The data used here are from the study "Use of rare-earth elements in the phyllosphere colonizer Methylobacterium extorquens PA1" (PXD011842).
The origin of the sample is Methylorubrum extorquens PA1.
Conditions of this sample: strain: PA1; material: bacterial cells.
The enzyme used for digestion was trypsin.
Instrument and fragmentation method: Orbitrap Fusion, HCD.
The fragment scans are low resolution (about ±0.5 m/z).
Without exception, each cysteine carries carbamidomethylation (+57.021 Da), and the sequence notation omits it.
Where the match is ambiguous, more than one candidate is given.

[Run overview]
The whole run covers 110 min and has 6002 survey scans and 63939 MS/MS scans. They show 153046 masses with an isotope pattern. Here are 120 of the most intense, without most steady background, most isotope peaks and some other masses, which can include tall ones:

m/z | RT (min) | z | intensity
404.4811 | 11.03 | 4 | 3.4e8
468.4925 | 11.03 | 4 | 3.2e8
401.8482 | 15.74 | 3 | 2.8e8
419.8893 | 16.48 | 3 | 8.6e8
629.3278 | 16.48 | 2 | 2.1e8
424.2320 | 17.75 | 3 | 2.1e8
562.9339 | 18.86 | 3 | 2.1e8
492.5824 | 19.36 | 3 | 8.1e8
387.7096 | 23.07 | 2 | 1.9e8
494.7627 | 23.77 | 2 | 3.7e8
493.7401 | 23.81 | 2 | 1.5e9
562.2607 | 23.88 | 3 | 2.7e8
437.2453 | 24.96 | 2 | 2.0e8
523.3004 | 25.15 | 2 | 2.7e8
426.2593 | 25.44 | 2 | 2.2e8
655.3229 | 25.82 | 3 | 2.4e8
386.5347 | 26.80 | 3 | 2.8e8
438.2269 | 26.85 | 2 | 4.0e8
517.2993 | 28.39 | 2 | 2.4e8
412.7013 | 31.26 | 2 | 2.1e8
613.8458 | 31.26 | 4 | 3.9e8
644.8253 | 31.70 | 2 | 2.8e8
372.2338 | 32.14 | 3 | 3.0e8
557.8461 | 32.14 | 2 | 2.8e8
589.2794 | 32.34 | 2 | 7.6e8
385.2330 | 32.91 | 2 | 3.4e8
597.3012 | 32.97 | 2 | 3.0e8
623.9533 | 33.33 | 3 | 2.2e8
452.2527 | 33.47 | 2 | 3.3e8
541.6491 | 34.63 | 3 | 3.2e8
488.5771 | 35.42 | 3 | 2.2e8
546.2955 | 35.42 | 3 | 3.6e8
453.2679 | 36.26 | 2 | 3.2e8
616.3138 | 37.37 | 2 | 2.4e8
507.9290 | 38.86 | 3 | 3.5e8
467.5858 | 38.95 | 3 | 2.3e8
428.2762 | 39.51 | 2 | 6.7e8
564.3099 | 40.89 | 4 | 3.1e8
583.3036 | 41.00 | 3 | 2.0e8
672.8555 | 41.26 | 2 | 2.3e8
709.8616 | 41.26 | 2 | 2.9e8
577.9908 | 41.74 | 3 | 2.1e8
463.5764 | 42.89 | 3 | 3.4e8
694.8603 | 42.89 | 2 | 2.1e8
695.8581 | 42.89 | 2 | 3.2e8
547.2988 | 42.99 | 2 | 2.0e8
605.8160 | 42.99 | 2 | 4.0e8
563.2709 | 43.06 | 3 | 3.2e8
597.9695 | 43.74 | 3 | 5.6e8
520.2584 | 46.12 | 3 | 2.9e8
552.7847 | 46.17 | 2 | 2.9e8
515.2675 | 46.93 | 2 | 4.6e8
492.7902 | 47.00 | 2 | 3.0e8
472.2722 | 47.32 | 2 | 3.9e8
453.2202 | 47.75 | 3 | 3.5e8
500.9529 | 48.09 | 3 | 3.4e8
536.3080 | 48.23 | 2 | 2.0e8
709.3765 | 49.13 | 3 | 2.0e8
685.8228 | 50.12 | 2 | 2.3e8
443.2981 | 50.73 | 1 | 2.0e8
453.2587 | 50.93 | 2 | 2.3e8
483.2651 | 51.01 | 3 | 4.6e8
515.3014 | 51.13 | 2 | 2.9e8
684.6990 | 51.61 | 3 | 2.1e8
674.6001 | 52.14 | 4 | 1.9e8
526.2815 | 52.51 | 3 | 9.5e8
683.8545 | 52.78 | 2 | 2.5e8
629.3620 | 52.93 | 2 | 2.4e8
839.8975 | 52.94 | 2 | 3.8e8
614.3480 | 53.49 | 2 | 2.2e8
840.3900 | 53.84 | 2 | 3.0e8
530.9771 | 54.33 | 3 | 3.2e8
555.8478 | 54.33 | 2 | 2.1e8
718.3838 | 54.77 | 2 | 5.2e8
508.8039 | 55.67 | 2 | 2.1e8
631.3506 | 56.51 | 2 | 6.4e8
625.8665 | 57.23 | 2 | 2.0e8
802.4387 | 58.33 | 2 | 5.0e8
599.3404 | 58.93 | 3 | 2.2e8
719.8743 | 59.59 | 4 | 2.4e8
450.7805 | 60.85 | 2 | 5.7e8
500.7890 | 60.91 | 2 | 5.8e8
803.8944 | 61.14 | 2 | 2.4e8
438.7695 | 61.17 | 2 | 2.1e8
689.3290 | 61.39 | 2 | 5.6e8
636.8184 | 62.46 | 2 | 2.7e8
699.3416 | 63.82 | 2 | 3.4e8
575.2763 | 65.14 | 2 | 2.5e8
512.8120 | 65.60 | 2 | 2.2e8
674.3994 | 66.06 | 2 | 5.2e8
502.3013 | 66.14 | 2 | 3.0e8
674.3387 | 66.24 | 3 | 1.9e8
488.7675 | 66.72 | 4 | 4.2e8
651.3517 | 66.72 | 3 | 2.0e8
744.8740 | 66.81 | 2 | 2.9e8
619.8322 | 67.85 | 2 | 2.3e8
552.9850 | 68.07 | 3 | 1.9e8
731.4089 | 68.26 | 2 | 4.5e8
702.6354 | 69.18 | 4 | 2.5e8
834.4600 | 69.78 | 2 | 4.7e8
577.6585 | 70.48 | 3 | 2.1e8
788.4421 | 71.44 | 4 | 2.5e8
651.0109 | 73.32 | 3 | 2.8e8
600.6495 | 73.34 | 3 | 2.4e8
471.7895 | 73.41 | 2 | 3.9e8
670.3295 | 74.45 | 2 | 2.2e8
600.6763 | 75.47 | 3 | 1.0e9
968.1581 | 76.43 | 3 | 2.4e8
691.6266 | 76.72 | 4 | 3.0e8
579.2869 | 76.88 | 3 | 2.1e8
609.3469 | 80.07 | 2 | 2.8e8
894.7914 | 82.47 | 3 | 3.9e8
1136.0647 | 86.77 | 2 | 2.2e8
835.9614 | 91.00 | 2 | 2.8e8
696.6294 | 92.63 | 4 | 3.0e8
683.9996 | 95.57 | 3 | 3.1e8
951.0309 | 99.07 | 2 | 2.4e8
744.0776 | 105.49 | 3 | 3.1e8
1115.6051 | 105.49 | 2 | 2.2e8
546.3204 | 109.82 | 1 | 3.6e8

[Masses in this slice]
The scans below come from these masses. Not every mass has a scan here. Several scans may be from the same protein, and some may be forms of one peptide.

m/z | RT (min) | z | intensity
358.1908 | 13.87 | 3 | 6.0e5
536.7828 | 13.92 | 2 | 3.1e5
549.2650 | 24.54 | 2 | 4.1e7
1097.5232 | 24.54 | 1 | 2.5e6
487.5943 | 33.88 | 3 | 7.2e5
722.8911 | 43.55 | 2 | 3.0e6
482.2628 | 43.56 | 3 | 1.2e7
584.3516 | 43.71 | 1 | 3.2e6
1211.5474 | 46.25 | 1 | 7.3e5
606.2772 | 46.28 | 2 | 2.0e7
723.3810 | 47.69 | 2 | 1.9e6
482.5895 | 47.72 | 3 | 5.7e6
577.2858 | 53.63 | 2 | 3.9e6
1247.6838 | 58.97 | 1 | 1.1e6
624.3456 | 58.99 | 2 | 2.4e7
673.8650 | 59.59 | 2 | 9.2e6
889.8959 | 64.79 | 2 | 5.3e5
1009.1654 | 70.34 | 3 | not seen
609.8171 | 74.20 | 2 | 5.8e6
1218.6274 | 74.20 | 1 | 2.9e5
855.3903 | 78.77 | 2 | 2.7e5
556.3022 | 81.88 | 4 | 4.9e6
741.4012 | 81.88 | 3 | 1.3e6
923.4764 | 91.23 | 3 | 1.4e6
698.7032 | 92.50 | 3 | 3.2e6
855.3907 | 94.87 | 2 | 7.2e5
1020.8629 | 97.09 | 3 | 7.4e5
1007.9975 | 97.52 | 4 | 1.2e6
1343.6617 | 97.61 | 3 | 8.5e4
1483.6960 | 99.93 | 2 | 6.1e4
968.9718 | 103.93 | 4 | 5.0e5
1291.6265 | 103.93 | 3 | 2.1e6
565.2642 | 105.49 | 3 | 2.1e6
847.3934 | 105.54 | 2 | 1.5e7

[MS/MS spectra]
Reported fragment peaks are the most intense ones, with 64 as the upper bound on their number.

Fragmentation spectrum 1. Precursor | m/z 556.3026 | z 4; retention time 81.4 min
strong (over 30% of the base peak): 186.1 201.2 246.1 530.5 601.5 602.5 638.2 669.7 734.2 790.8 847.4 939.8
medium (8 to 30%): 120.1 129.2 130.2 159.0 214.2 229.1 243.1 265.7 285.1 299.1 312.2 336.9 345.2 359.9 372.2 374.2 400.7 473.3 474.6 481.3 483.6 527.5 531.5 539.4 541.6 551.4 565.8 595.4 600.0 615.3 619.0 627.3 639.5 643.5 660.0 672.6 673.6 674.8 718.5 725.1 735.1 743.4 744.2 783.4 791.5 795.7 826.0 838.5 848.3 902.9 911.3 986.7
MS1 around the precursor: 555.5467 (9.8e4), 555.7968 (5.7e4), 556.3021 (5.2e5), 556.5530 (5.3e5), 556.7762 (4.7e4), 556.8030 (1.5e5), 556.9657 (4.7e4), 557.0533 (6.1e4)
Ion assignments: 473.3 y4; 530.5 y5; 601.5 y6; 672.6 y7; 336.9 y7^2; 743.4 y8; 669.7 y13^2; 734.2 y14^2; 790.8 y15^2; 911.3 y17^2; 939.8 y18^2; 246.1 b2; 345.2 b3; 643.5 b6; 129.2 y1-H2O; 619.0 b11^2 or y12^2; 847.4 y16^2 or b16^2; 986.7 y10 or b9; 159.0 imm W; 531.5 y5+i
Candidates:
* MNVGQILETHLGWAAAGLGRK, probability 99%

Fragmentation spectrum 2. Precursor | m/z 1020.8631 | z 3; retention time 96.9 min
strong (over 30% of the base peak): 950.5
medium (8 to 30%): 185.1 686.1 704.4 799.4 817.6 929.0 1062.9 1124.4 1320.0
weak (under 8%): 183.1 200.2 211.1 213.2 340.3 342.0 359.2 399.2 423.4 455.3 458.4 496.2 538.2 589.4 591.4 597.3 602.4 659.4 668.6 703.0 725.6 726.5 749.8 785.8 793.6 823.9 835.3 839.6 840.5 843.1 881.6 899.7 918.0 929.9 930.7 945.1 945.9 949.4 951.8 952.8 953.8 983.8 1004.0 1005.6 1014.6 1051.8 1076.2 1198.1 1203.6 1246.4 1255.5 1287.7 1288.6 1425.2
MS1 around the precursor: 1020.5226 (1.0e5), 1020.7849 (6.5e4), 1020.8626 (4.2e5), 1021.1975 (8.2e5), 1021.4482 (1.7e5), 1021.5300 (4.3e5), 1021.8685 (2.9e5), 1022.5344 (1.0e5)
Ion assignments: 359.2 y3; 458.4 y4; 725.6 y7; 839.6 y8; 952.8 y9; 1051.8 y10; 1124.4 y21^2; 1320.0 y24^2; 950.5 y26^3; 213.2 b2; 423.4 b4; 1005.6 b18^2; 185.1 a2; 726.5 y7+i; 840.5 y8+i
Candidates:
* IVPIEDM(ox)PFLEDGTHADIVLNPLGVPSR, probability 90%

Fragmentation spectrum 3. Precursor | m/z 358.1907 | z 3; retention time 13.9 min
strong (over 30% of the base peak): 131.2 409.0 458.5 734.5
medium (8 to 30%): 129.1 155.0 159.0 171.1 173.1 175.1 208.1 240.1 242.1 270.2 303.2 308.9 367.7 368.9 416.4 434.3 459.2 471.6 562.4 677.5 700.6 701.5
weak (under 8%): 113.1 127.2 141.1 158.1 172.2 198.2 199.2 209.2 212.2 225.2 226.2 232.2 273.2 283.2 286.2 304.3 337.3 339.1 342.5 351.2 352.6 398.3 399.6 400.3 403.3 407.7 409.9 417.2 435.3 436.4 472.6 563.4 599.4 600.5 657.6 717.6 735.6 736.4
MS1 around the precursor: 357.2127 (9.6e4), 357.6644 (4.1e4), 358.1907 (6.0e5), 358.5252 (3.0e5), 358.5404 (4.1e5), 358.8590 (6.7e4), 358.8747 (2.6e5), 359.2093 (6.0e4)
Ion assignments: 175.1 y1; 232.2 y2; 303.2 y3; 434.3 y4; 562.4 y5; 677.5 y6; 734.5 y7; 367.7 y7^2; 416.4 y8^2; 242.1 b2; 158.1 y1-NH3; 286.2 y3-NH3; 435.3 y4+i; 563.4 y5+i; 735.6 y7+i
Candidates:
* IQPGDKMAGR, probability 99%

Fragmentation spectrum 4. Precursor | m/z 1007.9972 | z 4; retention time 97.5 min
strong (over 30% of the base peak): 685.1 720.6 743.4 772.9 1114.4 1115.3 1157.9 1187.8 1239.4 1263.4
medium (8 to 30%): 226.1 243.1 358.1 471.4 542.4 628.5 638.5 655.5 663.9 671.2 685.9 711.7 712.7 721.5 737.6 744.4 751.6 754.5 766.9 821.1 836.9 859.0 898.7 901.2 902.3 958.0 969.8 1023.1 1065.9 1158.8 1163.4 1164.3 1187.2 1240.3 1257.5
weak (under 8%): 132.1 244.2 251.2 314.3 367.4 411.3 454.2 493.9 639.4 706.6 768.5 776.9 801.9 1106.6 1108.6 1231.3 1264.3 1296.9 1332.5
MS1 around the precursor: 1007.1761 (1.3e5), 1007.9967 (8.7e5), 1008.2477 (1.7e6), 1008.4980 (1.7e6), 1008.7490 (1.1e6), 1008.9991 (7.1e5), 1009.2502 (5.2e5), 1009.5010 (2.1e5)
Ion assignments: 493.9 y9^2; 751.6 y14^2; 958.0 y18^2; 1065.9 y20^2; 1114.4 y21^2; 743.4 y21^3; 1157.9 y22^2; 1163.4 y32^3; 1187.2 y33^3; 1263.4 y35^3; 243.1 b2; 358.1 b3; 471.4 b4; 542.4 b5; 1108.6 b10; 685.1 b12^2; 720.6 b13^2; 776.9 b14^2; 314.3 y2-NH3; 768.5 y7-H2O; 226.1 b2-NH3; 454.2 b4-NH3; 1239.4 y23^2 or b11
Candidates:
* NQDIAPLRAEMEAIYSPSELEGLSDEALAEAGNNVRR, probability 99%

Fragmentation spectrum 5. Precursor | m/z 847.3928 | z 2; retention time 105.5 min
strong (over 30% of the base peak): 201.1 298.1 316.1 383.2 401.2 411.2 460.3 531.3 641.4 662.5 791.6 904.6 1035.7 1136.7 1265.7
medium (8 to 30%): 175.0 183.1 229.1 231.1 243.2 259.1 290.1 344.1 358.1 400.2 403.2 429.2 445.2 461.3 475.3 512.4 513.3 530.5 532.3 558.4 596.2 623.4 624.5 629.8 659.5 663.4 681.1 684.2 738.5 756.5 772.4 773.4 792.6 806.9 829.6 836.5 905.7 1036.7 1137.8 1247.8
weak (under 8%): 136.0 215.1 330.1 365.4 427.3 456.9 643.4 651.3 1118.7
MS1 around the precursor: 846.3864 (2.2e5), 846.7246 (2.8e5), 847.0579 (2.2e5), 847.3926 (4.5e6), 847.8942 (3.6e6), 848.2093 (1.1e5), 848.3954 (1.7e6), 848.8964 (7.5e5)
Ion assignments: 175.0 y1; 290.1 y2; 403.2 y3; 460.3 y4; 531.3 y5; 662.5 y6; 791.6 y7; 904.6 y8; 1035.7 y9; 1136.7 y10; 1265.7 y11; 201.1 b2; 316.1 b3; 429.2 b4; 558.4 b5; 659.5 b6; 513.3 y5-H2O; 1118.7 y10-H2O; 183.1 b2-H2O; 298.1 b3-H2O; 411.2 b4-H2O; 641.4 b6-H2O; 772.4 b7-H2O; 401.2 a4; 461.3 y4+i; 532.3 y5+i; 663.4 y6+i; 792.6 y7+i; 905.7 y8+i; 1036.7 y9+i; 1137.8 y10+i
Candidates:
* EADIETMLEMAGLDR, probability 99%

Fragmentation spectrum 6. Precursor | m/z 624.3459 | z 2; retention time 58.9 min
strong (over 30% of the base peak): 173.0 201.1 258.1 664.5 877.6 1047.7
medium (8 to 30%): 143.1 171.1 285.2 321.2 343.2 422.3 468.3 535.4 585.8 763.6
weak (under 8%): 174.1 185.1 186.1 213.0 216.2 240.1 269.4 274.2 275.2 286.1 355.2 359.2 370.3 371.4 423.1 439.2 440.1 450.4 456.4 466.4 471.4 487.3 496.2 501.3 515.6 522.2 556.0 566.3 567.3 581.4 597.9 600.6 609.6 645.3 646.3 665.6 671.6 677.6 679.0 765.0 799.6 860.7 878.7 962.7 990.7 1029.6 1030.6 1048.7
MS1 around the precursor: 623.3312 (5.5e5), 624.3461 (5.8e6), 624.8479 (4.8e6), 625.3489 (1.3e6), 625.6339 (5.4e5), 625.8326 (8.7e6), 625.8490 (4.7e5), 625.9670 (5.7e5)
Ion assignments: 321.2 y3; 422.3 y4; 535.4 y5; 664.5 y6; 763.6 y7; 877.6 y8; 990.7 y9; 1047.7 y10; 201.1 b2; 258.1 b3; 371.4 b4; 216.2 y2-H2O; 1029.6 y10-H2O; 468.3 b5-NH3; 566.3 b6-H2O; 173.0 a2; 343.2 a4; 665.6 y6+i; 878.7 y8+i; 1048.7 y10+i
Candidates:
* SLGLNVELTSSK, probability 99%

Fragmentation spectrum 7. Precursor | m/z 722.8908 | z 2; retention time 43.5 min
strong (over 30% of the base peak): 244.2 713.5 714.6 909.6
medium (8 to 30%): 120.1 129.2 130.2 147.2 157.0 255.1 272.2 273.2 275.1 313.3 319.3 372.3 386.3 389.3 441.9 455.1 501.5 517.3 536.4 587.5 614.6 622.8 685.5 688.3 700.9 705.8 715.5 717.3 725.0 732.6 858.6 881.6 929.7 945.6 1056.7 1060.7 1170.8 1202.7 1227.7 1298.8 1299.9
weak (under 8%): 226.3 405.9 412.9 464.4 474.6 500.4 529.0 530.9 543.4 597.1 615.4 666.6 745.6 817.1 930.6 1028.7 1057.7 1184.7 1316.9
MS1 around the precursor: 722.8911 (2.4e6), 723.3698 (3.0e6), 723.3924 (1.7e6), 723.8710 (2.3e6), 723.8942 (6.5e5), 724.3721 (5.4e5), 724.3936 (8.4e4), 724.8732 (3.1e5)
Ion assignments: 147.2 y1; 389.3 y4; 536.4 y5; 732.6 y7; 313.3 b3; 713.5 b7; 405.9 b8^2; 909.6 b9; 1056.7 b10; 529.0 b10^2; 1170.8 b11; 1227.7 b12; 614.6 b12^2; 1298.8 b13; 372.3 y4-NH3; 685.5 a7; 881.6 a9; 1028.7 a10; 129.2 y1-H2O or a1; 120.1 imm F; 1057.7 b10+i; 1299.9 b13+i
Candidates:
* RGVPMATPVFNGAK, probability 99%

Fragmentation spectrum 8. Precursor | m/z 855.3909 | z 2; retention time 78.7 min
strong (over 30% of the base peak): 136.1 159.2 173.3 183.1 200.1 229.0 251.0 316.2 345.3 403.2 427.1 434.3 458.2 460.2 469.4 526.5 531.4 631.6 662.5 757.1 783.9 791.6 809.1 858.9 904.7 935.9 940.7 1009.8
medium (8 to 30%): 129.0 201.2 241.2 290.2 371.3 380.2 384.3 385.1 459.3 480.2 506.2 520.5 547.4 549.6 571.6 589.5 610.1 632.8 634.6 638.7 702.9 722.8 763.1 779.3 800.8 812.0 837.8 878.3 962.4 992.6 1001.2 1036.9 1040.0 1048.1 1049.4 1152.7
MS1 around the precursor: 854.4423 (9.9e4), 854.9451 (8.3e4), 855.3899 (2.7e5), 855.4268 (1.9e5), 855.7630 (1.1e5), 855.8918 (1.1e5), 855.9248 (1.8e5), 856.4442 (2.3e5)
Against scan 5, the neutral mass is about 16.00 Da heavier. Recurring here: scan 5's b3, y2, y3, y4, y5, y6, y7 and y8. Shifted by that mass: scan 5's y10 to 1152.7.
Ion assignments: 290.2 y2; 403.2 y3; 460.2 y4; 531.4 y5; 662.5 y6; 791.6 y7; 904.7 y8; 526.5 y9^2; 1152.7 y10; 316.2 b3; 183.1 b2-H2O; 173.3 a2
Candidates:
* EADIETM(ox)LEMAGLDR, probability 99%

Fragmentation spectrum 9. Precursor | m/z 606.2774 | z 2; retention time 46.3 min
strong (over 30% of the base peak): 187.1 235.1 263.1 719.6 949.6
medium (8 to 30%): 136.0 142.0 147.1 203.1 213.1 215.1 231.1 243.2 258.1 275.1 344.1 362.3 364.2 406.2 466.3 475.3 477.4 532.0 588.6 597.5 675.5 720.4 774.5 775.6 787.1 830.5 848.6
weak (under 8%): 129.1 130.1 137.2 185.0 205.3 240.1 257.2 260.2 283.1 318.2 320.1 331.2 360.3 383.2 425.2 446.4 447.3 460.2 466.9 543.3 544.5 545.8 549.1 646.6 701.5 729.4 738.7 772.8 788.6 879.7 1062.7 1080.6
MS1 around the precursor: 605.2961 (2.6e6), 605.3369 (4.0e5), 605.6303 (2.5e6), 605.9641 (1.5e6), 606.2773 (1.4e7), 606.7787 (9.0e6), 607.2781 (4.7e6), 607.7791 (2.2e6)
Ion assignments: 147.1 y1; 275.1 y2; 406.2 y3; 477.4 y4; 719.6 y6; 360.3 y6^2; 848.6 y7; 949.6 y8; 1080.6 y9; 263.1 b2; 364.2 b3; 129.1 y1-H2O; 130.1 y1-NH3; 257.2 y2-H2O; 258.1 y2-NH3; 460.2 y4-NH3; 701.5 y6-H2O; 830.5 y7-H2O; 466.3 y8-H2O^2; 532.0 y9-H2O^2; 235.1 a2; 475.3 b4-H2O or y8^2; 597.5 parent-H2O^2; 720.4 y6+i
Candidates:
* MMTEIEAMQK, probability 99%

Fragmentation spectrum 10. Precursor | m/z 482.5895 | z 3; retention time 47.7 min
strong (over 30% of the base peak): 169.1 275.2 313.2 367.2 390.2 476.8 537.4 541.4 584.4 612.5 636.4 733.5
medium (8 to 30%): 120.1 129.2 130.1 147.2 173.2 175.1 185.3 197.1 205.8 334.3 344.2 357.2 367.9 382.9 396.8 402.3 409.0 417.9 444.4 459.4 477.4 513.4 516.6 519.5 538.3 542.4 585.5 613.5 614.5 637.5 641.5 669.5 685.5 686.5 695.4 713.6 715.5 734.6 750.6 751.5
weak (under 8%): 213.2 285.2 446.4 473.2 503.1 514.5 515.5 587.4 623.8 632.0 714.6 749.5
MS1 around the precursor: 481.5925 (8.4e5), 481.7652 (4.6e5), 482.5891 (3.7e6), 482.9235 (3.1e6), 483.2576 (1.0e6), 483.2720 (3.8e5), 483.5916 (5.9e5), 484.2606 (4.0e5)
Against scan 7, the neutral mass is about 0.98 Da heavier. The peaks in common include scan 7's b3, b7 and y1.
Ion assignments: 147.2 y1; 275.2 y3; 390.2 y4; 537.4 y5; 636.4 y6; 733.5 y7; 367.2 y7^2; 417.9 y8^2; 313.2 b3; 205.8 b4^2; 541.4 b5; 612.5 b6; 713.6 b7; 357.2 b7^2; 695.4 b7-H2O; 396.8 b8-H2O^2; 446.4 b9-H2O^2; 641.5 b13-H2O^2; 285.2 a3; 584.4 a6; 129.2 a1 or y1-H2O; 476.8 parent-H2O^3; 120.1 imm F; 538.3 y5+i; 542.4 b5+i; 613.5 b6+i; 637.5 y6+i; 714.6 b7+i; 734.6 y7+i
Candidates:
* RGVPMATPVFN(deam)GAK, probability 99%

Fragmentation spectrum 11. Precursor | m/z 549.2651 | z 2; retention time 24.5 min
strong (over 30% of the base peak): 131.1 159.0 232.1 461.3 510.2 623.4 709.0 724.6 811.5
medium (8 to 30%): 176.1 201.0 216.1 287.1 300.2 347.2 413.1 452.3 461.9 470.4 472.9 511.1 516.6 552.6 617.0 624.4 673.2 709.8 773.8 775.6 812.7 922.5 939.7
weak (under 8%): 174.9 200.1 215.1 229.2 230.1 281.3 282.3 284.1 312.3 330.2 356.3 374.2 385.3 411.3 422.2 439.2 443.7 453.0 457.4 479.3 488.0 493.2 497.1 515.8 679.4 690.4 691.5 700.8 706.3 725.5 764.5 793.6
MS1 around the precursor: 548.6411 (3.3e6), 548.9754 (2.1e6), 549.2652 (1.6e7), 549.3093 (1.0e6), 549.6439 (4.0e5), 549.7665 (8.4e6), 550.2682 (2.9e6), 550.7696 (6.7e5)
Ion assignments: 232.1 y2; 347.2 y3; 510.2 y4; 623.4 y5; 312.3 y5^2; 724.6 y6; 811.5 y7; 939.7 y8; 470.4 y8^2; 159.0 b2; 287.1 b3; 374.2 b4; 215.1 y2-NH3; 330.2 y3-NH3; 493.2 y4-NH3; 706.3 y6-H2O; 922.5 y8-NH3; 356.3 b4-H2O; 457.4 b5-H2O; 131.1 a2; 511.1 y4+i; 624.4 y5+i; 725.5 y6+i; 812.7 y7+i
Candidates:
* SAQSTLYDGR, probability 99%

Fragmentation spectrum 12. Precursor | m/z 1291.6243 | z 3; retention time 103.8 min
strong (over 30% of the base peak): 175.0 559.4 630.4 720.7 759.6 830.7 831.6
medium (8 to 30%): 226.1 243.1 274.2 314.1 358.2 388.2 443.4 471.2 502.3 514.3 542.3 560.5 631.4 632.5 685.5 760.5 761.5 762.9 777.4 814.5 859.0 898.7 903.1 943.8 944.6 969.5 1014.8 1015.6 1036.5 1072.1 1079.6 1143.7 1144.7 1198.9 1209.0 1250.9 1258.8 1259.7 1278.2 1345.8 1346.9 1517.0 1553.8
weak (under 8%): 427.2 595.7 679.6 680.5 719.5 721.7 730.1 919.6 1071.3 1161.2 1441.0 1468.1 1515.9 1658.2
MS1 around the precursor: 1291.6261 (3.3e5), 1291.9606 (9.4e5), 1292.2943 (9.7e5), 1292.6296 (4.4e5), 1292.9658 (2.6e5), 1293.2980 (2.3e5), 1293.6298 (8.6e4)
Compared with scan 4, the neutral mass is about 156.11 Da lighter. The peaks in common include that scan's b2, b3, b4, b5, b13^2 and b14^2. Moved by the same mass, divided by the ion's charge: scan 4's y22^2 to 1079.6 (y21^2 here).
Ion assignments: 175.0 y1; 274.2 y2; 388.2 y3; 502.3 y4; 559.4 y5; 630.4 y6; 759.6 y7; 830.7 y8; 943.8 y9; 1014.8 y10; 1143.7 y11; 1258.8 y12; 1345.8 y13; 730.1 y14^2; 1515.9 y15; 1079.6 y21^2; 1161.2 y22^2; 243.1 b2; 358.2 b3; 471.2 b4; 542.3 b5; 720.7 b13^2; 777.4 b14^2; 1441.0 y14-H2O; 226.1 b2-NH3; 514.3 a5; 560.5 y5+i; 631.4 y6+i; 760.5 y7+i; 831.6 y8+i; 944.6 y9+i; 1015.6 y10+i; 1144.7 y11+i; 1259.7 y12+i; 1346.9 y13+i
Candidates:
* NQDIAPLRAEMEAIYSPSELEGLSDEALAEAGNNVR, probability 99%

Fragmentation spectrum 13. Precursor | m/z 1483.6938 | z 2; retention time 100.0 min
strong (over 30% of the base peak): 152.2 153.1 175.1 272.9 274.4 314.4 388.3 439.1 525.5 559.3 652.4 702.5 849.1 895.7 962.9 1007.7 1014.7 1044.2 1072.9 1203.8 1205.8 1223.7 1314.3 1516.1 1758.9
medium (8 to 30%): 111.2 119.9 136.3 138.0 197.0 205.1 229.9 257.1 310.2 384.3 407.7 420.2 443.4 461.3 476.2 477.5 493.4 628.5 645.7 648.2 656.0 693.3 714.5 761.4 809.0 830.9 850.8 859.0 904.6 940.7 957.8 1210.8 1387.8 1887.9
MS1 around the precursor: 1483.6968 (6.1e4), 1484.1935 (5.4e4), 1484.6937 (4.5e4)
Ion assignments: 175.1 y1; 274.4 y2; 388.3 y3; 559.3 y5; 1014.7 y10; 1516.1 y15; 461.3 b4; 895.7 b8; 314.4 b3-H2O; 443.4 b4-H2O; 136.3 imm Y
Candidates:
* AEMEAIYSPSELEGLSDEALAEAGNNVR picked at isotope +1, probability 90%

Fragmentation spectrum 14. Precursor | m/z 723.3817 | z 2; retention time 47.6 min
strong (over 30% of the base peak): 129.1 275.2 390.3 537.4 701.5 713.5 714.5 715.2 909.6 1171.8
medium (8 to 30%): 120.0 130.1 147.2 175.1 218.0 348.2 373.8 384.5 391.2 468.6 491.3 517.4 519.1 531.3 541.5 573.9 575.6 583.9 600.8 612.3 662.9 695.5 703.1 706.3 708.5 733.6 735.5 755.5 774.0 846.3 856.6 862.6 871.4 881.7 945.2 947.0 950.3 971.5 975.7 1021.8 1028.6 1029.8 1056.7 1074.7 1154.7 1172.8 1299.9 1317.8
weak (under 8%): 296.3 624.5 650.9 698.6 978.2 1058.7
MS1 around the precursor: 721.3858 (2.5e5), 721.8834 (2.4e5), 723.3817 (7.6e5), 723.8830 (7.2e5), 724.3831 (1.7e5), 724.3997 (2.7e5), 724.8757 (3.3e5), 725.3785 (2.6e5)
The same neutral mass as scan 10, in a different charge state and at about the same time. Recurring here: that scan's b5, b6, b7, y1, y3, y4, y5 and y7.
Ion assignments: 147.2 y1; 275.2 y3; 390.3 y4; 537.4 y5; 733.6 y7; 519.1 y10^2; 541.5 b5; 612.3 b6; 713.5 b7; 909.6 b9; 1056.7 b10; 1171.8 b11; 1299.9 b13; 296.3 b3-NH3; 695.5 b7-H2O; 1154.7 b11-NH3; 1028.6 a10; 129.1 a1 or y1-H2O; 714.5 parent-H2O^2; 391.2 y4+i; 1172.8 b11+i
Candidates:
* RGVPMATPVFN(deam)GAK, probability 99%

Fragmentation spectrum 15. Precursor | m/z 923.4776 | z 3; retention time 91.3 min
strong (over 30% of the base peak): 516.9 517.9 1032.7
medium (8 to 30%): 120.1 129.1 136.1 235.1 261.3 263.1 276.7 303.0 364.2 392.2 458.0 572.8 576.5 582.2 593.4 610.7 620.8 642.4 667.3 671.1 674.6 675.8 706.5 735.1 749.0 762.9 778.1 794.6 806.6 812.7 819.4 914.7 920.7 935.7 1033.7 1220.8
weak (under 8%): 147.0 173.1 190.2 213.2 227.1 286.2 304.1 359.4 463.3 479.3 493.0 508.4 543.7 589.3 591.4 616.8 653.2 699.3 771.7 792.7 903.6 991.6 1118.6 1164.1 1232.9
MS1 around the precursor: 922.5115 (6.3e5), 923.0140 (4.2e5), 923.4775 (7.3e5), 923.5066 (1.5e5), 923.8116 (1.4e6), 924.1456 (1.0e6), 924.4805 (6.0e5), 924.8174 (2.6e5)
Ion assignments: 359.4 y3; 806.6 y7; 935.7 y8; 1032.7 y9; 516.9 y9^2; 392.2 b3; 463.3 b4; 576.5 b5; 1118.6 b10; 610.7 b11^2; 812.7 b15^2; 364.2 a3; 120.1 imm F; 136.1 imm Y; 1033.7 y9+i
Candidates:
* VYEAIVRGDDTFEAGIPESFNVLVK, probability 99%

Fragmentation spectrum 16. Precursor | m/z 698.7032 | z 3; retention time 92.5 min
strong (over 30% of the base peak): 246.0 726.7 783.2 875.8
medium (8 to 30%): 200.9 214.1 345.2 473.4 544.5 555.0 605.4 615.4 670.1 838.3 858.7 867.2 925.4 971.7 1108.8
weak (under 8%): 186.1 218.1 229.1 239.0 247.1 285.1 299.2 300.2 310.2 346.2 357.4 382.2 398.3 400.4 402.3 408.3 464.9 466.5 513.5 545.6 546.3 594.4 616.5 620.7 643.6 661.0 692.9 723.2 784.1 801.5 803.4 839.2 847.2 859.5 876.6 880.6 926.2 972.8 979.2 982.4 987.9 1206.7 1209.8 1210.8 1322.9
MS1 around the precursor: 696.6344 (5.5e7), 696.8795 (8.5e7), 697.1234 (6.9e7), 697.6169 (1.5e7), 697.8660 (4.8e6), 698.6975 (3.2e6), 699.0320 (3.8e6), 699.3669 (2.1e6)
Relative to scan 1, the neutral mass is about 128.09 Da lighter. Shared peaks include scan 1's b2. Moved by the same mass, divided by the ion's charge: scan 1's y6 to 473.4 (y5 here), y7 to 544.5 (y6 here), y8 to 615.4 (y7 here), y13^2 to 605.4 (y12^2 here), y14^2 to 670.1 (y13^2 here).
Ion assignments: 473.4 y5; 544.5 y6; 615.4 y7; 801.5 y8; 858.7 y9; 971.7 y10; 1108.8 y11; 555.0 y11^2; 1209.8 y12; 605.4 y12^2; 670.1 y13^2; 726.7 y14^2; 783.2 y15^2; 925.4 y18^2; 246.0 b2; 214.1 y2-H2O; 229.1 b2-NH3; 218.1 a2; 345.2 y3 or b3; 875.8 y17^2 or b17^2; 692.9 parent-H2O^3; 616.5 y7+i; 859.5 y9+i; 972.8 y10+i
Candidates:
* MNVGQILETHLGWAAAGLGR, probability 99%

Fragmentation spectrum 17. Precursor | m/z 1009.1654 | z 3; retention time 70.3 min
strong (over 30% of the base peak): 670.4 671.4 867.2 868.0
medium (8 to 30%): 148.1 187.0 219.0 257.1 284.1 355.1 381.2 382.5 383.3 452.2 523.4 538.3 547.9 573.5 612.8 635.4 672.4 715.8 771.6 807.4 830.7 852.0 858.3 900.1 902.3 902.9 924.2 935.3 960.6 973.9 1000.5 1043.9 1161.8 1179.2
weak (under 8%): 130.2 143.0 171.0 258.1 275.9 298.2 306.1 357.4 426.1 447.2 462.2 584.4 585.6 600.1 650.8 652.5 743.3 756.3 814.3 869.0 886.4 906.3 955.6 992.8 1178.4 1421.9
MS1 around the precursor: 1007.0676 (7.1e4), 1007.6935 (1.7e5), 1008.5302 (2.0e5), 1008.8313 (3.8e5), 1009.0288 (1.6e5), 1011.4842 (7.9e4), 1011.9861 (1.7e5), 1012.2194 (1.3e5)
Ion assignments: 148.1 y1; 219.0 y2; 573.5 y6; 670.4 y7; 584.4 b6; 743.3 b14^2; 807.4 b15^2; 1178.4 b22^2; 671.4 y7+i
Candidates:
* SLGLNVELTSSKQQQAANDQIEPPADAAE picked at isotope +1, probability 90%

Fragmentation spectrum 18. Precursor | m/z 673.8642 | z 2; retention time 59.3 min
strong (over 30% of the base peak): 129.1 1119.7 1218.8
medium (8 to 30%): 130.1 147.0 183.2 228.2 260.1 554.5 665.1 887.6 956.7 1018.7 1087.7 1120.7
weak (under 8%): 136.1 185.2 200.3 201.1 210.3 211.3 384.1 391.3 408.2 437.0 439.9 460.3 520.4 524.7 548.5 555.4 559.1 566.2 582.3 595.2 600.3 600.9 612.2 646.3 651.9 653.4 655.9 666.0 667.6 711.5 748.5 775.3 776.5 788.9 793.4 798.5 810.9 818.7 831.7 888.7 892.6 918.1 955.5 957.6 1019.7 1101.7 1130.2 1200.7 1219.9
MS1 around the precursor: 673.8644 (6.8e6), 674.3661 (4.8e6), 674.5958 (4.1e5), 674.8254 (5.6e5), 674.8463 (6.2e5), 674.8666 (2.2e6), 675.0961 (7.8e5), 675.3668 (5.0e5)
Ion assignments: 147.0 y1; 260.1 y2; 391.3 y3; 554.5 y4; 667.6 y5; 887.6 y7; 1018.7 y8; 1119.7 y9; 1218.8 y10; 228.2 b2; 460.3 b4; 793.4 b7; 956.7 b8; 1087.7 b9; 129.1 y1-H2O; 1101.7 y9-H2O; 210.3 b2-H2O; 211.3 b2-NH3; 776.5 b7-NH3; 200.3 a2; 665.1 parent-H2O^2; 136.1 imm Y; 555.4 y4+i; 888.7 y7+i; 957.6 b8+i; 1019.7 y8+i; 1120.7 y9+i; 1219.9 y10+i
Candidates:
* KVTMGYIYMLK, probability 99%

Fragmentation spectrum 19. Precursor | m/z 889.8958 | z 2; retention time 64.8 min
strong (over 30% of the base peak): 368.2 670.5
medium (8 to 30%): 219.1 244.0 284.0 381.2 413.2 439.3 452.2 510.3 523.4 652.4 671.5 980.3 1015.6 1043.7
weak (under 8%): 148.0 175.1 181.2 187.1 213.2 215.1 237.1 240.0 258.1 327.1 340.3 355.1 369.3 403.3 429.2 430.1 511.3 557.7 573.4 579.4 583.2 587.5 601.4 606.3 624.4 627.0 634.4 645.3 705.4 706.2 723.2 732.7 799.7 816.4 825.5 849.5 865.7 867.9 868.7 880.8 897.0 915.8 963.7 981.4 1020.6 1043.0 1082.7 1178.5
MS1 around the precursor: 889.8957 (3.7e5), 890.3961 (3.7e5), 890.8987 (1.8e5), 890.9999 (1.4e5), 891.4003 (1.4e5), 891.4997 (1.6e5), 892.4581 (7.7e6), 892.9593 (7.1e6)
Ion assignments: 148.0 y1; 219.1 y2; 573.4 y6; 670.5 y7; 240.0 b2; 368.2 b3; 439.3 b4; 510.3 b5; 624.4 b6; 980.3 b9; 652.4 y7-H2O; 606.3 b6-H2O; 849.5 b8-H2O; 340.3 a3; 369.3 b3+i; 511.3 b5+i; 671.5 y7+i; 981.4 b9+i
Candidates:
* (pyro)-QQQAANDQIEPPADAAE, probability 99%

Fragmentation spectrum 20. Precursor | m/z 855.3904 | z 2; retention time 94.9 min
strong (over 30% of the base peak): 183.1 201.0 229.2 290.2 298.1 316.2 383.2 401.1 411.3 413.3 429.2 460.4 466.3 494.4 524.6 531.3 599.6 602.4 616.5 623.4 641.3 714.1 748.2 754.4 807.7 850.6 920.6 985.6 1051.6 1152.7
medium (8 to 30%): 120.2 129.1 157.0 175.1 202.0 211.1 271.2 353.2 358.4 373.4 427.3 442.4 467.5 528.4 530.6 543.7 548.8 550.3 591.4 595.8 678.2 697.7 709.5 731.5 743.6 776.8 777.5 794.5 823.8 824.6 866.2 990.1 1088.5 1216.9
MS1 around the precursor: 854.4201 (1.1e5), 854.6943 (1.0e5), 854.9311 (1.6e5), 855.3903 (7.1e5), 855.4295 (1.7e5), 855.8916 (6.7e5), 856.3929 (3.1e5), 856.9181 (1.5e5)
The same precursor as scan 8, but 16 min later. A modification may sit on another residue here, which would move the fragments between the two sites. The peaks in common include that scan's b3, y2, y4, y5 and y10.
Ion assignments: 175.1 y1; 290.2 y2; 460.4 y4; 531.3 y5; 678.2 y6; 807.7 y7; 920.6 y8; 1051.6 y9; 1152.7 y10; 201.0 b2; 316.2 b3; 429.2 b4; 157.0 y1-H2O; 442.4 y4-H2O; 183.1 b2-H2O; 298.1 b3-H2O; 411.3 b4-H2O; 641.3 b6-H2O or y11^2
Candidates:
* EADIETMLEM(ox)AGLDR, probability 99%

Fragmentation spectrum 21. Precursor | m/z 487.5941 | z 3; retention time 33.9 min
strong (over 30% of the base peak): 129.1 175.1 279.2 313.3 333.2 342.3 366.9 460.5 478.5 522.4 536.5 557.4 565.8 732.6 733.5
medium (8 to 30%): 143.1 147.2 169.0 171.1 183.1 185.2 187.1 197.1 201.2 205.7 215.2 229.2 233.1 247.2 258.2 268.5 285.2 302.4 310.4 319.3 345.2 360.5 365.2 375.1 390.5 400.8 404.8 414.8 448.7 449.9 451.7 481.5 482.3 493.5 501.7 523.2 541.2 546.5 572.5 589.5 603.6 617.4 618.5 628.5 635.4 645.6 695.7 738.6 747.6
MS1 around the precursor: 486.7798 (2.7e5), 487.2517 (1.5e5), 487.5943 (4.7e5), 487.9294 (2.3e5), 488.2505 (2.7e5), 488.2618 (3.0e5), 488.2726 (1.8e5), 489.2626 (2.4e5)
Relative to scan 7, this peptide measures about 15.99 Da heavier. The peaks in common include scan 7's b3, y1, y5 and y7.
Ion assignments: 147.2 y1; 536.5 y5; 635.4 y6; 732.6 y7; 366.9 y7^2; 313.3 b3; 205.7 b4^2; 557.4 b5; 279.2 b5^2; 628.5 b6; 365.2 b7^2; 258.2 y3-NH3; 733.5 y7+i
Candidates:
* RGVPM(ox)ATPVFNGAK, probability 99%

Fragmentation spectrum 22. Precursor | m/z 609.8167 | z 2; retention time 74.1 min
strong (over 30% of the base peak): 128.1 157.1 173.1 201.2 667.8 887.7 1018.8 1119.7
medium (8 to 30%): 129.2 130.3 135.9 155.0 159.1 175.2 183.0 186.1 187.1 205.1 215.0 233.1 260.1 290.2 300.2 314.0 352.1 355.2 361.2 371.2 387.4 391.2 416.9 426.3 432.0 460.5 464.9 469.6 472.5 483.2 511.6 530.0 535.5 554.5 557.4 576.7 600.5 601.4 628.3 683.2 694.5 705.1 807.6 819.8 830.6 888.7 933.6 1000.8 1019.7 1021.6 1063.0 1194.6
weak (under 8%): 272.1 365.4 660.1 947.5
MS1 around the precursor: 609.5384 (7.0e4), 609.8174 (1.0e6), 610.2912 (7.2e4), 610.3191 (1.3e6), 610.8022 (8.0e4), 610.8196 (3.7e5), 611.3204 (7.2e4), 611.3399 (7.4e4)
Against scan 18, this peptide measures about 128.10 Da lighter. The peaks in common include scan 18's y2, y3, y4, y5, y7, y8 and y9.
Ion assignments: 260.1 y2; 391.2 y3; 554.5 y4; 667.8 y5; 830.6 y6; 887.7 y7; 1018.8 y8; 1119.7 y9; 201.2 b2; 371.2 b4-H2O; 173.1 a2; 361.2 a4; 888.7 y7+i; 1019.7 y8+i
Candidates:
* VTMGYIYMLK, probability 99%

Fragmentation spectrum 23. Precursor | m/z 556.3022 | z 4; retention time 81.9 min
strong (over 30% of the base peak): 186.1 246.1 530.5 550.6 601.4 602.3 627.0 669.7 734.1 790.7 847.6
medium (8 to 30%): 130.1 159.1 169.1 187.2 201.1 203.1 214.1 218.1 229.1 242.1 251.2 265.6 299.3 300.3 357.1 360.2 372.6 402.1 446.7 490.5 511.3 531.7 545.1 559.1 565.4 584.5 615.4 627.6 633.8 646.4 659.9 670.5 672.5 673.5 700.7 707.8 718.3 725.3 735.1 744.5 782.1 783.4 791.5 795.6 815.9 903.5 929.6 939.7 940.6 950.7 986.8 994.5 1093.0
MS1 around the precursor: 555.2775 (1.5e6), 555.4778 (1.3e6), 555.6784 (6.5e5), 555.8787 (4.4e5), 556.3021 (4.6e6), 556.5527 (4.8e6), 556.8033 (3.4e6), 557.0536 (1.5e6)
The same precursor as scan 1 and at about the same time. The peaks in common include scan 1's b2, y5, y6, y7, y13^2, y14^2, y15^2 and y18^2.
Ion assignments: 360.2 y3; 530.5 y5; 601.4 y6; 672.5 y7; 372.6 y8^2; 929.6 y9; 550.6 y11^2; 669.7 y13^2; 734.1 y14^2; 790.7 y15^2; 939.7 y18^2; 627.0 y18^3; 246.1 b2; 402.1 b4; 584.5 y6-NH3; 229.1 b2-NH3; 218.1 a2; 986.8 y10 or b9; 159.1 imm W; 531.7 y5+i
Candidates:
* MNVGQILETHLGWAAAGLGRK, probability 99%

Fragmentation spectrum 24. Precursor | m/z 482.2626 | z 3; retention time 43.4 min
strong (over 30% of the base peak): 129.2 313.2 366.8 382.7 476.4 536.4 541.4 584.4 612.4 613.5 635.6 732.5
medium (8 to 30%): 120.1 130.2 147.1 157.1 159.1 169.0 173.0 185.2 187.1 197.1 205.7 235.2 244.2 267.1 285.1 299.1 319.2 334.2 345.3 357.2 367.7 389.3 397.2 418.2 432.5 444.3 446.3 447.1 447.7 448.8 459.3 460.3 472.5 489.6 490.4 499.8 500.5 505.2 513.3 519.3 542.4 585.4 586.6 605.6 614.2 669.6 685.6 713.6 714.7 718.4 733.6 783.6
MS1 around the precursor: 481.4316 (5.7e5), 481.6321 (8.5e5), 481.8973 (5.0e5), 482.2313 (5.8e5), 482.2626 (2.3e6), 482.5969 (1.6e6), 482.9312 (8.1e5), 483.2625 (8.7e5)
Same neutral mass as scan 7, in a different charge state and at about the same time. The peaks in common include that scan's b3, y4, y5 and y7.
Ion assignments: 389.3 y4; 536.4 y5; 635.6 y6; 732.5 y7; 366.8 y7^2; 313.2 b3; 205.7 b4^2; 541.4 b5; 612.4 b6; 519.3 y5-NH3; 584.4 a6; 129.2 a1 or y1-H2O; 476.4 parent-H2O^3; 120.1 imm F; 542.4 b5+i; 613.5 b6+i; 733.6 y7+i
Candidates:
* RGVPMATPVFNGAK, probability 99%

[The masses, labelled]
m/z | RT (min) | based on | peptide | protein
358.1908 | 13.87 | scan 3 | IQPGDKMAGR | rpoB
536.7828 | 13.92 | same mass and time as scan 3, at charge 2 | IQPGDKMAGR | rpoB
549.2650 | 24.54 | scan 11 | SAQSTLYDGR | rpoB
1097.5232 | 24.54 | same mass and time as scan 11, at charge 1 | SAQSTLYDGR | rpoB
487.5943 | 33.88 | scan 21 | RGVPM(ox)ATPVFNGAK | rpoB
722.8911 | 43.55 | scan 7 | RGVPMATPVFNGAK | rpoB
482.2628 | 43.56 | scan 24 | RGVPMATPVFNGAK | rpoB
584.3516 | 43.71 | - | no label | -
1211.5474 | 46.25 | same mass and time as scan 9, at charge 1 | MMTEIEAMQK | rpoB
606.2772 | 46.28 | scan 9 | MMTEIEAMQK | rpoB
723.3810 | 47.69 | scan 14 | RGVPMATPVFN(deam)GAK | rpoB
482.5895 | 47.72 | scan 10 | RGVPMATPVFN(deam)GAK | rpoB
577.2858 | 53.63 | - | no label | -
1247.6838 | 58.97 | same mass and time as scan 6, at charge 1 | SLGLNVELTSSK | rpoB
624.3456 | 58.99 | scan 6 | SLGLNVELTSSK | rpoB
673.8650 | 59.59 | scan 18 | KVTMGYIYMLK | rpoB
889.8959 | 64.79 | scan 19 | (pyro)-QQQAANDQIEPPADAAE | rpoB
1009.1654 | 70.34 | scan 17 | SLGLNVELTSSKQQQAANDQIEPPADAAE picked at isotope +1 | rpoB
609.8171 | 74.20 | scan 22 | VTMGYIYMLK | rpoB
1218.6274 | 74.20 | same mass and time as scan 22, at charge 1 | VTMGYIYMLK | rpoB
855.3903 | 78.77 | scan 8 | EADIETM(ox)LEMAGLDR | rpoB
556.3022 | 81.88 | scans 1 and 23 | MNVGQILETHLGWAAAGLGRK | rpoB
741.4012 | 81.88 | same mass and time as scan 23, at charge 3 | MNVGQILETHLGWAAAGLGRK | rpoB
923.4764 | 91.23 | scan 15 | VYEAIVRGDDTFEAGIPESFNVLVK | rpoB
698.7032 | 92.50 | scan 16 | MNVGQILETHLGWAAAGLGR | rpoB
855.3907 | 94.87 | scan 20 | EADIETMLEM(ox)AGLDR | rpoB
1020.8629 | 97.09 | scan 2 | IVPIEDM(ox)PFLEDGTHADIVLNPLGVPSR | rpoB
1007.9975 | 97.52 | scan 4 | NQDIAPLRAEMEAIYSPSELEGLSDEALAEAGNNVRR | rpoB
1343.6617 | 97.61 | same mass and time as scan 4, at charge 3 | NQDIAPLRAEMEAIYSPSELEGLSDEALAEAGNNVRR | rpoB
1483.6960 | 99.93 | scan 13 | AEMEAIYSPSELEGLSDEALAEAGNNVR picked at isotope +1 | rpoB
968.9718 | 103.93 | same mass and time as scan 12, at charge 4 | NQDIAPLRAEMEAIYSPSELEGLSDEALAEAGNNVR | rpoB
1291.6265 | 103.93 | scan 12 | NQDIAPLRAEMEAIYSPSELEGLSDEALAEAGNNVR | rpoB
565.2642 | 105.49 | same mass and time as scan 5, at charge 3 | EADIETMLEMAGLDR | rpoB
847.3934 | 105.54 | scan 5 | EADIETMLEMAGLDR | rpoB

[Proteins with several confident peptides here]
- Scans 1, 2, 3, 4, 5, 6, 7, 8, 9, 10, 11, 12, 13, 14, 15, 16, 17, 18, 19, 20, 21, 22, 23 and 24: 17 peptides of DNA-directed RNA polymerase subunit beta (rpoB, A9W8N8, Methylorubrum extorquens). These scans cover residues 1027-1036, 1080-1089, 1099-1147, 1158-1232, 1240-1250, 1320-1344 and 1348-1376 of its 1376 residues.